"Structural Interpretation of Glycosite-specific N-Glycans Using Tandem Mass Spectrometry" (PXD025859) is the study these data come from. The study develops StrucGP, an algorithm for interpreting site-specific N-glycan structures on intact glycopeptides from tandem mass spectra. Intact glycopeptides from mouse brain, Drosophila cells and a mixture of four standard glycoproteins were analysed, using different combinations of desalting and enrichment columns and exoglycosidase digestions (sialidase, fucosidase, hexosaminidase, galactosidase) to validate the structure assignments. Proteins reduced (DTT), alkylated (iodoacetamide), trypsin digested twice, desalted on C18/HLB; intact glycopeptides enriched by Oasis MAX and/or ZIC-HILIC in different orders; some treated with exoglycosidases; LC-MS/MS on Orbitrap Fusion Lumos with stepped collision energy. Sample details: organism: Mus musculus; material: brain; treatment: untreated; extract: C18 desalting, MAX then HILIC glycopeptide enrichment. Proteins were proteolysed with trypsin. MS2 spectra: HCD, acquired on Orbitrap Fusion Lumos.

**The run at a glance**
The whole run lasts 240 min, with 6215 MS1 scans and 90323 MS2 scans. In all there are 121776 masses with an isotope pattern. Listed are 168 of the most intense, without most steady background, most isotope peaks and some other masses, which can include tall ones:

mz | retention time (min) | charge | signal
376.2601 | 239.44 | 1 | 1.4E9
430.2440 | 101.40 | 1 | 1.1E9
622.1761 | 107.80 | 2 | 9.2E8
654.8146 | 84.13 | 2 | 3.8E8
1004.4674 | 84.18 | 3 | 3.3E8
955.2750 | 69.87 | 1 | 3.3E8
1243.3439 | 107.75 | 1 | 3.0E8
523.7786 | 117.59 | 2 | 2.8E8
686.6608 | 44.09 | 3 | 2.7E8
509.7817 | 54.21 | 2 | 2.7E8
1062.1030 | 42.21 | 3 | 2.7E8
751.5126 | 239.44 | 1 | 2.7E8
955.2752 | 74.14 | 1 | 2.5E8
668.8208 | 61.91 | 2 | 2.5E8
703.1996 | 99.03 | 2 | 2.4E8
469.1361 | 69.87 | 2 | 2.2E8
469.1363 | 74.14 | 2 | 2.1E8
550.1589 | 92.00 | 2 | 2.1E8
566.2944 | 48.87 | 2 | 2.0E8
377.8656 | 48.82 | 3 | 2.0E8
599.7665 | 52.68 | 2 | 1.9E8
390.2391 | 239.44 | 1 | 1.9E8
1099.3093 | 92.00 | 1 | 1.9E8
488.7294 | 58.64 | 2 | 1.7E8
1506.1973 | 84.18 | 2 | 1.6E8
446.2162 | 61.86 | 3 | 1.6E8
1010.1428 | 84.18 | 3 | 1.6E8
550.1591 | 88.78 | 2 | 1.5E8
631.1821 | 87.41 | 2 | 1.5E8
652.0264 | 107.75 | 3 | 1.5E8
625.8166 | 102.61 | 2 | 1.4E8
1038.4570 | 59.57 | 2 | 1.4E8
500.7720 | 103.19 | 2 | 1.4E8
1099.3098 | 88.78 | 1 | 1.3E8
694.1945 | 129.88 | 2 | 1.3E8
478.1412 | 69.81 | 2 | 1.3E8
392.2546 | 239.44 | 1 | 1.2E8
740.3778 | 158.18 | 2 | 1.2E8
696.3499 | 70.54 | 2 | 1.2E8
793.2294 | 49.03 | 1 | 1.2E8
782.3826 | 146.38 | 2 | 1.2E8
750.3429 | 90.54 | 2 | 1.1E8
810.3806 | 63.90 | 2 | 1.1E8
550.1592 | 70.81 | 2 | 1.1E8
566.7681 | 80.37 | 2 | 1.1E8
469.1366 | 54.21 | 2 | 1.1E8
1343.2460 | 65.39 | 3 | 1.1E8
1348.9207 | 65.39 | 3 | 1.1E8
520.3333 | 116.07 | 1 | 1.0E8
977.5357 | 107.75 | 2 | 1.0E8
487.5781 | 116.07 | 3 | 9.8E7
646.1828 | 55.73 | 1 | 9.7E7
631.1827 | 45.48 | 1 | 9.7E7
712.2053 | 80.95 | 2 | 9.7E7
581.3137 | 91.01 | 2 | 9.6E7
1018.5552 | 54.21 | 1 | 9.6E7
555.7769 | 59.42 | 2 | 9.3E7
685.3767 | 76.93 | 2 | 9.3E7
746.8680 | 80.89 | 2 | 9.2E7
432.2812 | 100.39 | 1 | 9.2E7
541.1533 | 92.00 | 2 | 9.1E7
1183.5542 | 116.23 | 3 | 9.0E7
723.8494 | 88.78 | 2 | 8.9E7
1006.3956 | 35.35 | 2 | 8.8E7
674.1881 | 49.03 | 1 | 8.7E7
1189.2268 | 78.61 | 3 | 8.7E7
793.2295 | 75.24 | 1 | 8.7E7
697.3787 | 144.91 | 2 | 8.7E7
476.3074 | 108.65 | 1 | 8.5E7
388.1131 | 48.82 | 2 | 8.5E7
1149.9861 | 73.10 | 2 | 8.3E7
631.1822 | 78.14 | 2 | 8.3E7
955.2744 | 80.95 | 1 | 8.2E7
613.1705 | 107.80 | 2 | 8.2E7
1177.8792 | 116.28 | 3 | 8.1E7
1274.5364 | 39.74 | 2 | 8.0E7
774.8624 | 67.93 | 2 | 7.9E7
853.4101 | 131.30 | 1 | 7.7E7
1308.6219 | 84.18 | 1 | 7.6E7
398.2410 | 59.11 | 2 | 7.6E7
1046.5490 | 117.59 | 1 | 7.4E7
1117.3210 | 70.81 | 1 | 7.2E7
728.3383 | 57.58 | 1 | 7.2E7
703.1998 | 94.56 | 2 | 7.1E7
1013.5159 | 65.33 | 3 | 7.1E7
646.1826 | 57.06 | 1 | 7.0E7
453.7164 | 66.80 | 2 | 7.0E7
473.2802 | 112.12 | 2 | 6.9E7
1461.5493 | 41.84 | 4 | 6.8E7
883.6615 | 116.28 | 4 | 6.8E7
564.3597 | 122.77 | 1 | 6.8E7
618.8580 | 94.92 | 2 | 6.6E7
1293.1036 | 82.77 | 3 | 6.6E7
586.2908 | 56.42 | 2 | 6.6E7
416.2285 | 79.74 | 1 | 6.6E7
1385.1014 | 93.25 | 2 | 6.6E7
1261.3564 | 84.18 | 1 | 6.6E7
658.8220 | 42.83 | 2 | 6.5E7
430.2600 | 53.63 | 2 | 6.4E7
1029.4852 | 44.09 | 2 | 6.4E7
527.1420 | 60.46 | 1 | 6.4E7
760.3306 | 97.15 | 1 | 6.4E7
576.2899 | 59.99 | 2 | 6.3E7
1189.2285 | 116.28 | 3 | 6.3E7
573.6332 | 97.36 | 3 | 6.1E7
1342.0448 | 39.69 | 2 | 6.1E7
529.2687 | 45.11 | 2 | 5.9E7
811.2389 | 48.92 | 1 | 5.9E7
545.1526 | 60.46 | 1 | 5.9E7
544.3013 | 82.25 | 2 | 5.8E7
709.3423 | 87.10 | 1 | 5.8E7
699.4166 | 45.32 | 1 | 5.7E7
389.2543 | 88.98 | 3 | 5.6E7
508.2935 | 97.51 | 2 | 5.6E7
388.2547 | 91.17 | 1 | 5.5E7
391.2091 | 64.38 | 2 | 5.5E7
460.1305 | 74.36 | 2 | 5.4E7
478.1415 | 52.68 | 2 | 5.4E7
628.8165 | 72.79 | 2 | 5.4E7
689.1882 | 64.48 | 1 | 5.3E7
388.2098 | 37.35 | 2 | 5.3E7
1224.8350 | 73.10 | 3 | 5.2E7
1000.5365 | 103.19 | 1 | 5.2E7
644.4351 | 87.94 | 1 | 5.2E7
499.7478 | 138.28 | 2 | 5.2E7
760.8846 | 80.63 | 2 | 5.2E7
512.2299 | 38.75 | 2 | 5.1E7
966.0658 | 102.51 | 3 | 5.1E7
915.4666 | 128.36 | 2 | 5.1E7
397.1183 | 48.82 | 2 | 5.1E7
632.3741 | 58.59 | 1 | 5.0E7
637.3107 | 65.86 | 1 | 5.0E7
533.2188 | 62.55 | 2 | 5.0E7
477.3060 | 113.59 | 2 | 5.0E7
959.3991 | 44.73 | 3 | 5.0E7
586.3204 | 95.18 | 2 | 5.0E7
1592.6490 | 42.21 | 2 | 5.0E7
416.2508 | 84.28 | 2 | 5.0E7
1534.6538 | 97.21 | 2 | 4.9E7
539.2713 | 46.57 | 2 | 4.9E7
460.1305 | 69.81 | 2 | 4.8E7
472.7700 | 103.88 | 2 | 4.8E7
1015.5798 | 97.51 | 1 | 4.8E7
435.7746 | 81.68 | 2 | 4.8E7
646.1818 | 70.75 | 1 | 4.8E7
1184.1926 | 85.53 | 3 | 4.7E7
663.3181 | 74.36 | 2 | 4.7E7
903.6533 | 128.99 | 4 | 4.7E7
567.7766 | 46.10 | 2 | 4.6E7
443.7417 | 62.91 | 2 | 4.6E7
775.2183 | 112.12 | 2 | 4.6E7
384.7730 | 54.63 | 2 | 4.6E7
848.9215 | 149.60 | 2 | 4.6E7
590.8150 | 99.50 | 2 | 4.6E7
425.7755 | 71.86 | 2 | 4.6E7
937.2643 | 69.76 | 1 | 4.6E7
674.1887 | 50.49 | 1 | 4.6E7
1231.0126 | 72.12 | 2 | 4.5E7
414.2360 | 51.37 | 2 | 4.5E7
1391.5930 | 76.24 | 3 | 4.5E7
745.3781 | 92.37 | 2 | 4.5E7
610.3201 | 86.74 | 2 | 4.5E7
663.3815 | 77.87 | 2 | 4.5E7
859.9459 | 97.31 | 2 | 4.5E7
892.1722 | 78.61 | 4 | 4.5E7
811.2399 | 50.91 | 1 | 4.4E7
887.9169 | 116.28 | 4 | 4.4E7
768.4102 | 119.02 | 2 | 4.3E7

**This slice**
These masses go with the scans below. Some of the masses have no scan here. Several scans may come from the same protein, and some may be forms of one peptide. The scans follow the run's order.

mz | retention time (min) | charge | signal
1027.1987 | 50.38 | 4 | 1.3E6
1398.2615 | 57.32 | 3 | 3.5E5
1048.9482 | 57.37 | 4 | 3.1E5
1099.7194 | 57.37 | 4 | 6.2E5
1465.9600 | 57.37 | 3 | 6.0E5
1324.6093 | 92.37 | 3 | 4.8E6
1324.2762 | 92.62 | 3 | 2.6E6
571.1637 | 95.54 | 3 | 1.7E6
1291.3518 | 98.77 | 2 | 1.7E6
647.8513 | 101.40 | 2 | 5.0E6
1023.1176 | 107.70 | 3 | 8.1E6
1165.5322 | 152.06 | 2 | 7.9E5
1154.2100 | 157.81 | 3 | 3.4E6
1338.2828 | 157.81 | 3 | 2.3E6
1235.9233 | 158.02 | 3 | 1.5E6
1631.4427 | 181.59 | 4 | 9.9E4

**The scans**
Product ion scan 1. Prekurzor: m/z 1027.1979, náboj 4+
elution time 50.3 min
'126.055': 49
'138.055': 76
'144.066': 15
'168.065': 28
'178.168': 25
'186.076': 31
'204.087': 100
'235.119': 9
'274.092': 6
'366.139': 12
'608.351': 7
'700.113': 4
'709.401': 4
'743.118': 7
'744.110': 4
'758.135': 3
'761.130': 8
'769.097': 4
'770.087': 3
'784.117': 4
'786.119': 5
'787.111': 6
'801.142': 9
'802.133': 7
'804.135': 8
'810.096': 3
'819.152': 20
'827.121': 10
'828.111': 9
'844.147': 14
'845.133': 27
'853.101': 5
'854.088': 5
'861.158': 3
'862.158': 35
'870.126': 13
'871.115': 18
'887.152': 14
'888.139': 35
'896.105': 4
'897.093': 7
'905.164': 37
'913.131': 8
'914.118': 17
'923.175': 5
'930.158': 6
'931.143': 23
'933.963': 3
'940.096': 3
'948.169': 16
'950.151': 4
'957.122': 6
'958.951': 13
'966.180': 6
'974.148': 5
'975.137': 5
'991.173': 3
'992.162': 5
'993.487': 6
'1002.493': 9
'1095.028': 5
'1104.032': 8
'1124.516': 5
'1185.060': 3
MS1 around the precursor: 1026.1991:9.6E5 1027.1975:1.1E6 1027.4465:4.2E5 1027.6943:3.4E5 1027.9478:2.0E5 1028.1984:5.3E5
Sequences that fit: no peptide assigned

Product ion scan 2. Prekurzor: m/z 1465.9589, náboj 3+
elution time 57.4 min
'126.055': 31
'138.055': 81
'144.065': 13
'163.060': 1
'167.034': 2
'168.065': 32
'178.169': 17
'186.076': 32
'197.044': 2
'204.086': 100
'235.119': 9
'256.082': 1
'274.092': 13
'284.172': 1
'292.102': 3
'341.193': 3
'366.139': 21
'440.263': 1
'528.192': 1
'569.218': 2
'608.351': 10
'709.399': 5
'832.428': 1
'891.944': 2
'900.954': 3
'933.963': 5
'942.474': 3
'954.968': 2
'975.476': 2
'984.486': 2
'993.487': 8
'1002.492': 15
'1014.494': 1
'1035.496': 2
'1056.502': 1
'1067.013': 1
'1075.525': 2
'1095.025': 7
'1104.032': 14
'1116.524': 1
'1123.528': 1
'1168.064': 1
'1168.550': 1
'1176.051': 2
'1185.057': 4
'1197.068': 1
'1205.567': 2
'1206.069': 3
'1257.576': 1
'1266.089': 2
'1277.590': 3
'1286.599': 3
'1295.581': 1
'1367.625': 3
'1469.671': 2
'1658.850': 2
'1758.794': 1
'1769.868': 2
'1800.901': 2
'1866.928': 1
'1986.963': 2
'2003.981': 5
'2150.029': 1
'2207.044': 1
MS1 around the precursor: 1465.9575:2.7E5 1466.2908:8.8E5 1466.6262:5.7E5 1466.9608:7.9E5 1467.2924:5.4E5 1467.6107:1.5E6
Sequences that fit:
* HPSDN(HexNAc6Hex4Fuc1NeuAc2)NTNLVTPAVGHK (0.90)
Annotated peaks:
204.086,HexNAc oxonium
138.055,HexNAc fragment oxonium
186.076,HexNAc-H2O oxonium
168.065,HexNAc-2H2O oxonium
366.139,HexHexNAc oxonium
1002.492,Y1^2+
1104.032,Y2^2+
144.065,HexNAc fragment oxonium
274.092,NeuAc-H2O oxonium
608.351,y6
235.119,b2
2003.981,Y1
709.399,y7
1185.057,Y3^2+
292.102,NeuAc oxonium
341.193,y3
900.954,Y0^2+
1075.525,Y1+Fuc^2+
1800.901,Y0
1266.089,Y4^2+
284.172,y2
528.192,Hex2HexNAc oxonium
440.263,y4
832.428,y16^2+
2207.044,Y2
2150.029,Y1+Fuc

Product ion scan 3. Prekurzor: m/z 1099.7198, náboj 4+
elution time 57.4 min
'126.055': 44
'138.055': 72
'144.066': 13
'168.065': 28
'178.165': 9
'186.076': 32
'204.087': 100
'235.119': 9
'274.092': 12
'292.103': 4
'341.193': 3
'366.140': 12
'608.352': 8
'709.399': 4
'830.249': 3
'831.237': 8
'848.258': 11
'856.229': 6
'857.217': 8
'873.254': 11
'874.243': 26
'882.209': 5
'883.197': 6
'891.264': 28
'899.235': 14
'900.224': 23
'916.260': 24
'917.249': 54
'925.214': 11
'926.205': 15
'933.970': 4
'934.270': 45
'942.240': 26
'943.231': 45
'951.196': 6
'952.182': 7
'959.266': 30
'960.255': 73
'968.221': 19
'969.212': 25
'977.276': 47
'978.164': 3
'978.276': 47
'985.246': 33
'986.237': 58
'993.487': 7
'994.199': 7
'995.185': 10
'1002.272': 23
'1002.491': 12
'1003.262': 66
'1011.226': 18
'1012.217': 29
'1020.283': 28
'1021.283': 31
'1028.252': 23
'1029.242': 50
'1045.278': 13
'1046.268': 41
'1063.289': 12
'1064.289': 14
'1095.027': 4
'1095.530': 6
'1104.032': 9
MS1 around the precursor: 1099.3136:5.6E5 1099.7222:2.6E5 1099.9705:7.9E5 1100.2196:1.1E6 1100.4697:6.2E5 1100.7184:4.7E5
Sequences that fit:
* HPSDN(HexNAc6Hex4Fuc1NeuAc2)NTNLVTPAVGHK (0.90)
Annotated peaks:
204.087,HexNAc oxonium
138.055,HexNAc fragment oxonium
186.076,HexNAc-H2O oxonium
168.065,HexNAc-2H2O oxonium
144.066,HexNAc fragment oxonium
274.092,NeuAc-H2O oxonium
366.140,HexHexNAc oxonium
1002.491,Y1^2+
235.119,b2
1104.032,Y2^2+
608.352,y6
709.399,y7
292.103,NeuAc oxonium
341.193,y3

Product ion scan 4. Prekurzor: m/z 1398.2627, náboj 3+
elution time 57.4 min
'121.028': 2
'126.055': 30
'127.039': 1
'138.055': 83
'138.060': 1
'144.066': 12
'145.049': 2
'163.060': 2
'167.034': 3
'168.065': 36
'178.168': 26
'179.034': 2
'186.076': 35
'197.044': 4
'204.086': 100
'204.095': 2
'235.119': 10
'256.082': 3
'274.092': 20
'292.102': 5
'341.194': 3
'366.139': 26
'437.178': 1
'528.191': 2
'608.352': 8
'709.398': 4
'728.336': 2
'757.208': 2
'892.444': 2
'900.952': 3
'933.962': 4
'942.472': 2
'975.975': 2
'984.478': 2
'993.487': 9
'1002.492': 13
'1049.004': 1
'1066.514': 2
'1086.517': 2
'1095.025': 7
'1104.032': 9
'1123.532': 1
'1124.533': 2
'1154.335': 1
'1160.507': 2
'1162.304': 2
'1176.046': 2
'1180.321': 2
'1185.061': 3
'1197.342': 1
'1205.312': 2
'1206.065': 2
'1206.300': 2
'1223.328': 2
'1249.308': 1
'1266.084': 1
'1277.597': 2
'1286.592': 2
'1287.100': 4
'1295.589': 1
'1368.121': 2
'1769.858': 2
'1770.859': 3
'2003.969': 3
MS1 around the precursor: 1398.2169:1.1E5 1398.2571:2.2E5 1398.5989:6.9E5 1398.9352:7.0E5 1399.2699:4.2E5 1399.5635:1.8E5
Sequences that fit:
* HPSDN(HexNAc5Hex4Fuc1NeuAc2)NTNLVTPAVGHK (0.90)
Annotated peaks:
204.086,HexNAc oxonium
138.055,HexNAc fragment oxonium
168.065,HexNAc-2H2O oxonium
186.076,HexNAc-H2O oxonium
366.139,HexHexNAc oxonium
274.092,NeuAc-H2O oxonium
1002.492,Y1^2+
144.066,HexNAc fragment oxonium
235.119,b2
1104.032,Y2^2+
608.352,y6
292.102,NeuAc oxonium
709.398,y7
900.952,Y0^2+
2003.969,Y1
341.194,y3
1185.061,Y3^2+
528.191,Hex2HexNAc oxonium
1266.084,Y4^2+
437.178,b4

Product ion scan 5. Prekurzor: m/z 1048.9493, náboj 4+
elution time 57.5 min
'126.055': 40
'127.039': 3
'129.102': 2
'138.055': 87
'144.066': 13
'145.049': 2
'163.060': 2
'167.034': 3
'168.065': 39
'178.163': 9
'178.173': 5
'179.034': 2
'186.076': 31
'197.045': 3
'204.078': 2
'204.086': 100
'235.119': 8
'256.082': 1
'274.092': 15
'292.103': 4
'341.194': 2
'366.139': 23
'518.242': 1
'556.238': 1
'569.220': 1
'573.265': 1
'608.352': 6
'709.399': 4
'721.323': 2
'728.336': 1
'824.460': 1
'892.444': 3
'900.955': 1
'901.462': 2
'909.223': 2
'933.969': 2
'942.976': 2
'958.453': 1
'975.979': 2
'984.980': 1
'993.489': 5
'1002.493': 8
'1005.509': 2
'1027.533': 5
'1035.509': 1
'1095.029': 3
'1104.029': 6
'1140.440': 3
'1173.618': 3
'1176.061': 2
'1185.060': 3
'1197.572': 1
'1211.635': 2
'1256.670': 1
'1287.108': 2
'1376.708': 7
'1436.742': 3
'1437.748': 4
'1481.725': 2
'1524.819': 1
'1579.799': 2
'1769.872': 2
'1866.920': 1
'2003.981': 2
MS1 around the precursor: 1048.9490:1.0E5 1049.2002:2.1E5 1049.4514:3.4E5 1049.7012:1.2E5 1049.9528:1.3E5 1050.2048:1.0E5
Sequences that fit:
* HPSDNNTNLVTPAVGHK plus an N-glycan near 2392 Da; its composition is open (0.90)
Annotated peaks:
204.086,HexNAc oxonium
138.055,HexNAc fragment oxonium
168.065,HexNAc-2H2O oxonium
186.076,HexNAc-H2O oxonium
366.139,HexHexNAc oxonium
274.092,NeuAc-H2O oxonium
144.066,HexNAc fragment oxonium
1002.493,Y1^2+
235.119,b2
608.352,y6
1104.029,Y2^2+
292.103,NeuAc oxonium
709.399,y7
1185.060,Y3^2+
129.102,y1-H2O
341.194,y3
901.462,Y0^2+ isotope
2003.981,Y1
900.955,Y0^2+

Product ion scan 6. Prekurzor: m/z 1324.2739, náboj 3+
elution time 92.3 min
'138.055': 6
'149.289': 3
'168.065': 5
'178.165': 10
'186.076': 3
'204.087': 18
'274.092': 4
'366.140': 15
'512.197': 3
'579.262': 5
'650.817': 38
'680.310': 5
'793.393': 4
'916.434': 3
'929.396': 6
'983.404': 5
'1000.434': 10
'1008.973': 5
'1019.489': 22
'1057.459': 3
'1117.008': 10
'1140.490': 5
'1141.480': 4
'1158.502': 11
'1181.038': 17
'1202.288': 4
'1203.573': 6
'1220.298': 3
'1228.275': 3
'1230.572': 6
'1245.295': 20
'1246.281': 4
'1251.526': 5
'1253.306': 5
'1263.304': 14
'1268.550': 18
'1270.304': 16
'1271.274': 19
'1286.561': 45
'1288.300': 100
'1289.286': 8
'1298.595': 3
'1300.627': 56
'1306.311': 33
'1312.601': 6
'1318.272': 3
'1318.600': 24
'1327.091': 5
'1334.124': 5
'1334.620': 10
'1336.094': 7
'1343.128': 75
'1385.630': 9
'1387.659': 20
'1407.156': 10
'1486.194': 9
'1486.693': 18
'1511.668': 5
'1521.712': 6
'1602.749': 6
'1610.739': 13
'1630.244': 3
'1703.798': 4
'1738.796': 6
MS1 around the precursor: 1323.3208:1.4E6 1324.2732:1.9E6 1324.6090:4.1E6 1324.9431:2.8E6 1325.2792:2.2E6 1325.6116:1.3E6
Sequences that fit:
* NIQQDNSEAGTQPQVQTDGQQTSQSPPSPELTSEESK (0.99)
Annotated peaks:
1343.128,y25^2+
1300.627,y12
1286.561,b12
650.817,y12^2+
1318.600,precursor-NH3^3+
1019.489,y9
1387.659,y13
1268.550,b12-H2O
1486.693,y28^2+ isotope
1181.038,y22^2+
1610.739,b15
1158.502,b11
1407.156,y26^2+
1334.620,y25-NH3^2+
1000.434,b9
1117.008,y21^2+
1486.194,y28^2+
1230.572,y23^2+
929.396,b8
1203.573,y11
1602.749,y15
1521.712,y29^2+
1738.796,b16
1334.124,y25-H2O^2+
680.310,y6
983.404,b9-NH3
1140.490,b11-H2O
579.262,y5
1511.668,b14
1008.973,y19^2+
1141.480,b11-NH3
793.393,y7
1703.798,y16
1057.459,b10
916.434,y17^2+
1318.272,precursor-H2O^3+

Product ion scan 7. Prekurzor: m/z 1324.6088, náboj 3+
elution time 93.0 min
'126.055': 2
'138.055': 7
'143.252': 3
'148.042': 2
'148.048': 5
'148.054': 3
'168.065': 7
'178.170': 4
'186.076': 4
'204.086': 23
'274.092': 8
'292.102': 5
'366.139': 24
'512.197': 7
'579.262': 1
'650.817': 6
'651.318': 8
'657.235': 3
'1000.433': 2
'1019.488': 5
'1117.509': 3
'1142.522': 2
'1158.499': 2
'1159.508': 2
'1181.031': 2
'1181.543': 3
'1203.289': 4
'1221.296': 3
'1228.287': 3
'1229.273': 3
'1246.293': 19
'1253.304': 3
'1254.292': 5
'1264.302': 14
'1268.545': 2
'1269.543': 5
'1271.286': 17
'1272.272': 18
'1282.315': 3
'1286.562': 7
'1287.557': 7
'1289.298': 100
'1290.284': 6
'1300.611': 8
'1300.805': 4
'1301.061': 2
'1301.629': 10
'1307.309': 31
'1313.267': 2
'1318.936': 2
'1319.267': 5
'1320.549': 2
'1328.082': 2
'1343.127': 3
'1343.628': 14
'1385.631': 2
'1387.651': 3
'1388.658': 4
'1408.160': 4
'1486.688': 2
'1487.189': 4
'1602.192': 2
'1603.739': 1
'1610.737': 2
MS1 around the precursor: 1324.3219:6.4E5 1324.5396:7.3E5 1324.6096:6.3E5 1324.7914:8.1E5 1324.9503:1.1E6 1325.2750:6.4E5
Sequences that fit:
* NIQQDNSEAGTQPQVQTDGQQTSQSPPSPELTSEESK via the M+1 peak (0.45)
* NIQQDNSEAGTQPQVQTDGQQTSQ(deam)SPPSPELTSEESK (0.10)
A deamidated peptide is hard to tell from a heavier isotope of the unmodified one.
Annotated peaks for the first candidate:
1343.628,y25^2+ isotope
651.318,y12^2+ isotope
1287.557,b12 isotope
1286.562,b12
650.817,y12^2+
1019.488,y9
1269.543,b12-NH3
1388.658,y13 isotope
1181.543,y22^2+ isotope
1387.651,y13
1343.127,y25^2+
1268.545,b12-H2O
1610.737,b15
1000.433,b9
1181.031,y22^2+
1159.508,b11 isotope
1158.499,b11
579.262,y5

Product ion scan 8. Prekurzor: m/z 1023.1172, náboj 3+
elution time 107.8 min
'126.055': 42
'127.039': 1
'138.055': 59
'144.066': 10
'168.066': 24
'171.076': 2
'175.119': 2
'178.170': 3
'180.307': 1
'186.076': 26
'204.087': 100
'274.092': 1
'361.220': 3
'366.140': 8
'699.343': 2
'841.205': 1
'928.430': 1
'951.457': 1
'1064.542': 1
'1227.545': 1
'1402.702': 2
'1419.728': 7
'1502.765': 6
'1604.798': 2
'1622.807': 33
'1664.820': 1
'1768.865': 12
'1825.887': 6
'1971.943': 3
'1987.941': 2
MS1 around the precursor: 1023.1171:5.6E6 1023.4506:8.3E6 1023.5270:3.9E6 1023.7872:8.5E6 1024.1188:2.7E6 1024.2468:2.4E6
Sequences that fit: no peptide assigned

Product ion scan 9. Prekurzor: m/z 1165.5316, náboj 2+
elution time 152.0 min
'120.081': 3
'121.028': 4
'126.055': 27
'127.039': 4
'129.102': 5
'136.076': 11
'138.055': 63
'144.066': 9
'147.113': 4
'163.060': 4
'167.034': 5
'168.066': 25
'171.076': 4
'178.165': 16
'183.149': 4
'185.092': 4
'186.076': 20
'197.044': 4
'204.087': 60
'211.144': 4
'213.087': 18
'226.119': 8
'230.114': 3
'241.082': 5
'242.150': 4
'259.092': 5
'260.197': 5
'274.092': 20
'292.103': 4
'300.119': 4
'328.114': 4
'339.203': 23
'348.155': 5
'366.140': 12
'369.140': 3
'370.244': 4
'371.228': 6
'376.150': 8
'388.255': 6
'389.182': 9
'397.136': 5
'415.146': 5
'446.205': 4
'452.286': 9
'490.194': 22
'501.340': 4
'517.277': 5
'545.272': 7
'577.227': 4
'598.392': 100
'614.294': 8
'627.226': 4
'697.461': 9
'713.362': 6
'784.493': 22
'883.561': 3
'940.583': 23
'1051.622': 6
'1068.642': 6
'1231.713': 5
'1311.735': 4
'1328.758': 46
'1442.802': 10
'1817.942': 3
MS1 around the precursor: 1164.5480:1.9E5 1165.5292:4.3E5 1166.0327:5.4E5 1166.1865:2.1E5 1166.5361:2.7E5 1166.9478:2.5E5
Sequences that fit:
* EESS(ph)PDYNPYQGVSVPLQLK (0.70)
* EES(ph)SPDYNPYQGVSVPLQLK (0.30)
The peaks do not settle the modification site.
Annotated peaks for the first candidate:
598.392,y5
1328.758,y12
339.203,internal PLQ
940.583,y9
784.493,y7
490.194,internal PDYN
136.076,Imm-Y
1442.802,y13
452.286,internal PLQL
697.461,y6
389.182,internal PYQ
376.150,internal PDY
545.272,internal PYQGV
1051.622,y10-NH3
1068.642,y10
388.255,y3
371.228,y3-NH3
241.082,b2-H2O
259.092,b2
129.102,y1-H2O
415.146,b4-H3PO4
1231.713,y11
260.197,y2
370.244,y3-H2O
627.226,b6-H3PO4
328.114,b3-H2O
147.113,y1
446.205,internal PYQG
501.340,y4
1311.735,y12-NH3
1817.942,y16
883.561,y8

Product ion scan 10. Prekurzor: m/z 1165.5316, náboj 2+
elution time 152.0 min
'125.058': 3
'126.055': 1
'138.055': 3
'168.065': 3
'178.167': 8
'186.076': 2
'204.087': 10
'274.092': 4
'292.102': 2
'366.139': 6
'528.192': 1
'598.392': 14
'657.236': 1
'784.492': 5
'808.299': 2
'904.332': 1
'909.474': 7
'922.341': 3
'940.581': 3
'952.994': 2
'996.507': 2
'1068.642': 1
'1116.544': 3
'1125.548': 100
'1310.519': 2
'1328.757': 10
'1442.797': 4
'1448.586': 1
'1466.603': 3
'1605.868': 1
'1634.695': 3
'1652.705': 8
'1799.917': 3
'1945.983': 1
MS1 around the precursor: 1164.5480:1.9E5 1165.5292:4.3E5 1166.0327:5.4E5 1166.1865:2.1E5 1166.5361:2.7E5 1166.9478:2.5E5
Sequences that fit:
* EES(ph)SPDYNPYQGVSVPLQLK (0.50)
* EESS(ph)PDYNPYQGVSVPLQLK (0.35)
The peaks do not settle the modification site.
Annotated peaks for the first candidate:
598.392,y5
1328.757,y12
909.474,y16^2+
784.492,y7
1442.797,y13
1634.695,b15-H3PO4
940.581,y9
1116.544,precursor-H3PO4^2+
1799.917,y16-H2O
952.994,y17^2+
1605.868,y14
1068.642,y10
1448.586,b13-H3PO4
904.332,b8-H3PO4

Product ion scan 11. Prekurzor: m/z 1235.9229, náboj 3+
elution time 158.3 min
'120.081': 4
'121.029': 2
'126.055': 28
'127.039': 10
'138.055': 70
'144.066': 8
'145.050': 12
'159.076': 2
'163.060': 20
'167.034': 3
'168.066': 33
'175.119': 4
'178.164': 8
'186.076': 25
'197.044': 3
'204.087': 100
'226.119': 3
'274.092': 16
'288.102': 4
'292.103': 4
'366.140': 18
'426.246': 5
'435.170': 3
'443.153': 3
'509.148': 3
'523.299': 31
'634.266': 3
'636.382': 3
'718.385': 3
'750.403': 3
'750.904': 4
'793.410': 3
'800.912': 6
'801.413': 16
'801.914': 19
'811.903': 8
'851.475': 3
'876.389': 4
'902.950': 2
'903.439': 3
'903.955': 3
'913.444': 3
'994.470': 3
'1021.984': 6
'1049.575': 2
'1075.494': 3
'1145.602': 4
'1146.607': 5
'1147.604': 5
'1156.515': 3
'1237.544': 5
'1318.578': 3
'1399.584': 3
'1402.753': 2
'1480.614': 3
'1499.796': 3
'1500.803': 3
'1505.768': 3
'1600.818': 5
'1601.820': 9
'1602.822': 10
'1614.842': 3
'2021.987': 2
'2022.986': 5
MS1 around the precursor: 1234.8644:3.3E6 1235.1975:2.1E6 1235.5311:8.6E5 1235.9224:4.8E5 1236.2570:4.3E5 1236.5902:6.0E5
Sequences that fit: none found

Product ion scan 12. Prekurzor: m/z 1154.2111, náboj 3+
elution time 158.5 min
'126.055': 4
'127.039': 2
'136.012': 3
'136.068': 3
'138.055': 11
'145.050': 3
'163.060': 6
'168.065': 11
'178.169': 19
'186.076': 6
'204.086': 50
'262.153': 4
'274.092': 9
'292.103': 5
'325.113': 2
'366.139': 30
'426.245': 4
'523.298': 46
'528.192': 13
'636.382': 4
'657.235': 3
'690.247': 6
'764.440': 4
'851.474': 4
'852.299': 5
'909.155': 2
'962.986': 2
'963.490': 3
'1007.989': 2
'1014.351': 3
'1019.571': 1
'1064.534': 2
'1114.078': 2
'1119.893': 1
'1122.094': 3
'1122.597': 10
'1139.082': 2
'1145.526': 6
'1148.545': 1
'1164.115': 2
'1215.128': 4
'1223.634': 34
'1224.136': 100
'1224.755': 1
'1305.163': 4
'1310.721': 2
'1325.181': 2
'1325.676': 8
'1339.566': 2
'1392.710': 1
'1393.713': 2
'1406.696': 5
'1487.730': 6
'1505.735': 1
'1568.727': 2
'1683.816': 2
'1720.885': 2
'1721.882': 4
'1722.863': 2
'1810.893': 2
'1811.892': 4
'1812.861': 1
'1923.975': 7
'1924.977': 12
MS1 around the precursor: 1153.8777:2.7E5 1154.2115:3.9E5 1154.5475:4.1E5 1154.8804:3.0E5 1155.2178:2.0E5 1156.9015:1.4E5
Sequences that fit:
* IGPGEPLELLC(cam)NVSGALPPPGR, glycosylated (about 1216 Da of glycan, composition uncertain), taking the precursor as the M+1 isotope peak (0.90)
Annotated peaks:
204.086,HexNAc oxonium
523.298,y5
1223.634,Y1^2+
366.139,HexHexNAc oxonium
528.192,Hex2HexNAc oxonium
138.055,HexNAc fragment oxonium
168.065,HexNAc-2H2O oxonium
186.076,HexNAc-H2O oxonium
262.153,y5^2+
426.245,y4
1721.882,b17 isotope
636.382,y6
851.474,y9
764.440,y8
1122.094,Y0^2+
1325.181,Y2^2+
1720.885,b17
1393.713,b13 isotope
1392.710,b13
1019.571,b10

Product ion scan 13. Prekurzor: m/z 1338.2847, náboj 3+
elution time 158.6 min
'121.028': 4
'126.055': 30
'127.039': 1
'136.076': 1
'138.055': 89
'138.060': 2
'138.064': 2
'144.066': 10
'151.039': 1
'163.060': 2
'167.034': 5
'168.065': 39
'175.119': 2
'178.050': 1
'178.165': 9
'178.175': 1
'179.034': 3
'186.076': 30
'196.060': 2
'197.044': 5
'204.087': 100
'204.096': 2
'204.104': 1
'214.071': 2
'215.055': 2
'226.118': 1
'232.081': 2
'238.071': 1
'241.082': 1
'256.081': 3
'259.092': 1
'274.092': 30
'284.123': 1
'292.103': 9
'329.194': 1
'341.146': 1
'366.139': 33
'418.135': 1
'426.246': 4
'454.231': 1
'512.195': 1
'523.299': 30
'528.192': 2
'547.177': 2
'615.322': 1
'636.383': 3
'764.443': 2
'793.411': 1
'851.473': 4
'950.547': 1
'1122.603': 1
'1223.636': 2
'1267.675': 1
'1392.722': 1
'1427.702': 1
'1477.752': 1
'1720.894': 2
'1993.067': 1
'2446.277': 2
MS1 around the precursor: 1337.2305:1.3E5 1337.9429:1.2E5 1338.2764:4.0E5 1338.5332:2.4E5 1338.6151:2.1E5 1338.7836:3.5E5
Sequences that fit: none found

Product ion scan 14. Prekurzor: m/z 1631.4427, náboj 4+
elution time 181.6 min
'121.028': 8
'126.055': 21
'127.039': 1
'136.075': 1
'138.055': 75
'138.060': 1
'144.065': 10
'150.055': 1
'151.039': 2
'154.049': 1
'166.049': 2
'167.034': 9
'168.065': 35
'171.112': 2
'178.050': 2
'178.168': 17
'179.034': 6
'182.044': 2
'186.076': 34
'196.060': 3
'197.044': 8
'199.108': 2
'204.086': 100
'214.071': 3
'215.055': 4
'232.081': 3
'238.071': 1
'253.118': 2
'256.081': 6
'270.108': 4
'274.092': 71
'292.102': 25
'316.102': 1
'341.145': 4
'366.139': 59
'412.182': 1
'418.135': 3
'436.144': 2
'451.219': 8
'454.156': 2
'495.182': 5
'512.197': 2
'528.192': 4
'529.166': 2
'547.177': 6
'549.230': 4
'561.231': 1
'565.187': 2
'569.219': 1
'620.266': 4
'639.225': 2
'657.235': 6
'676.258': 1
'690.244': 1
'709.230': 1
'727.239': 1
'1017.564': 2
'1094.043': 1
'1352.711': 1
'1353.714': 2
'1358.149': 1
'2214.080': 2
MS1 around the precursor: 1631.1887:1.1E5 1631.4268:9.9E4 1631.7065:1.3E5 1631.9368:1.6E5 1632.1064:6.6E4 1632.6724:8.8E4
Sequences that fit: unidentified

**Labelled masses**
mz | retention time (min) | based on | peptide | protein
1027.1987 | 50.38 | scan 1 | not assigned | -
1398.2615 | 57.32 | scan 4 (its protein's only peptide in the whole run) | HPSDN(HexNAc5Hex4Fuc1NeuAc2)NTNLVTPAVGHK | Evi2a (rests on one peptide)
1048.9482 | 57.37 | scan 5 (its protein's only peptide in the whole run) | HPSDNNTNLVTPAVGHK with an N-glycan of about 2392 Da, composition not settled | Evi2a (rests on one peptide)
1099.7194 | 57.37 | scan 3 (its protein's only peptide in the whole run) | HPSDN(HexNAc6Hex4Fuc1NeuAc2)NTNLVTPAVGHK | Evi2a (rests on one peptide)
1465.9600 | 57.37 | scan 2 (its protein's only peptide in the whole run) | HPSDN(HexNAc6Hex4Fuc1NeuAc2)NTNLVTPAVGHK | Evi2a (rests on one peptide)
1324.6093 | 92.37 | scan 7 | NIQQDNSEAGTQPQVQTDGQQTSQSPPSPELTSEESK via the M+1 peak (only a guess) | Hsph1, if the peptide is right
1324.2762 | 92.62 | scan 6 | NIQQDNSEAGTQPQVQTDGQQTSQSPPSPELTSEESK | Hsph1
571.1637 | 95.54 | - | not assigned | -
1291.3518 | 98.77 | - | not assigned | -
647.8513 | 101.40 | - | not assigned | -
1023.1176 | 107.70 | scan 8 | not assigned | -
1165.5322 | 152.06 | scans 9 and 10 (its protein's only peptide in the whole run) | EESS(ph)PDYNPYQGVSVPLQLK (site uncertain) | Scg2 (rests on one peptide)
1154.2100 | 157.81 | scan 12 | IGPGEPLELLC(cam)NVSGALPPPGR plus an N-glycan near 1216 Da; its composition is open, taking the precursor as the M+1 isotope peak | Igsf8
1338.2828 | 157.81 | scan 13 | not assigned | -
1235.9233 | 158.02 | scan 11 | not assigned | -
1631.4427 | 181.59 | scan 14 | not assigned | -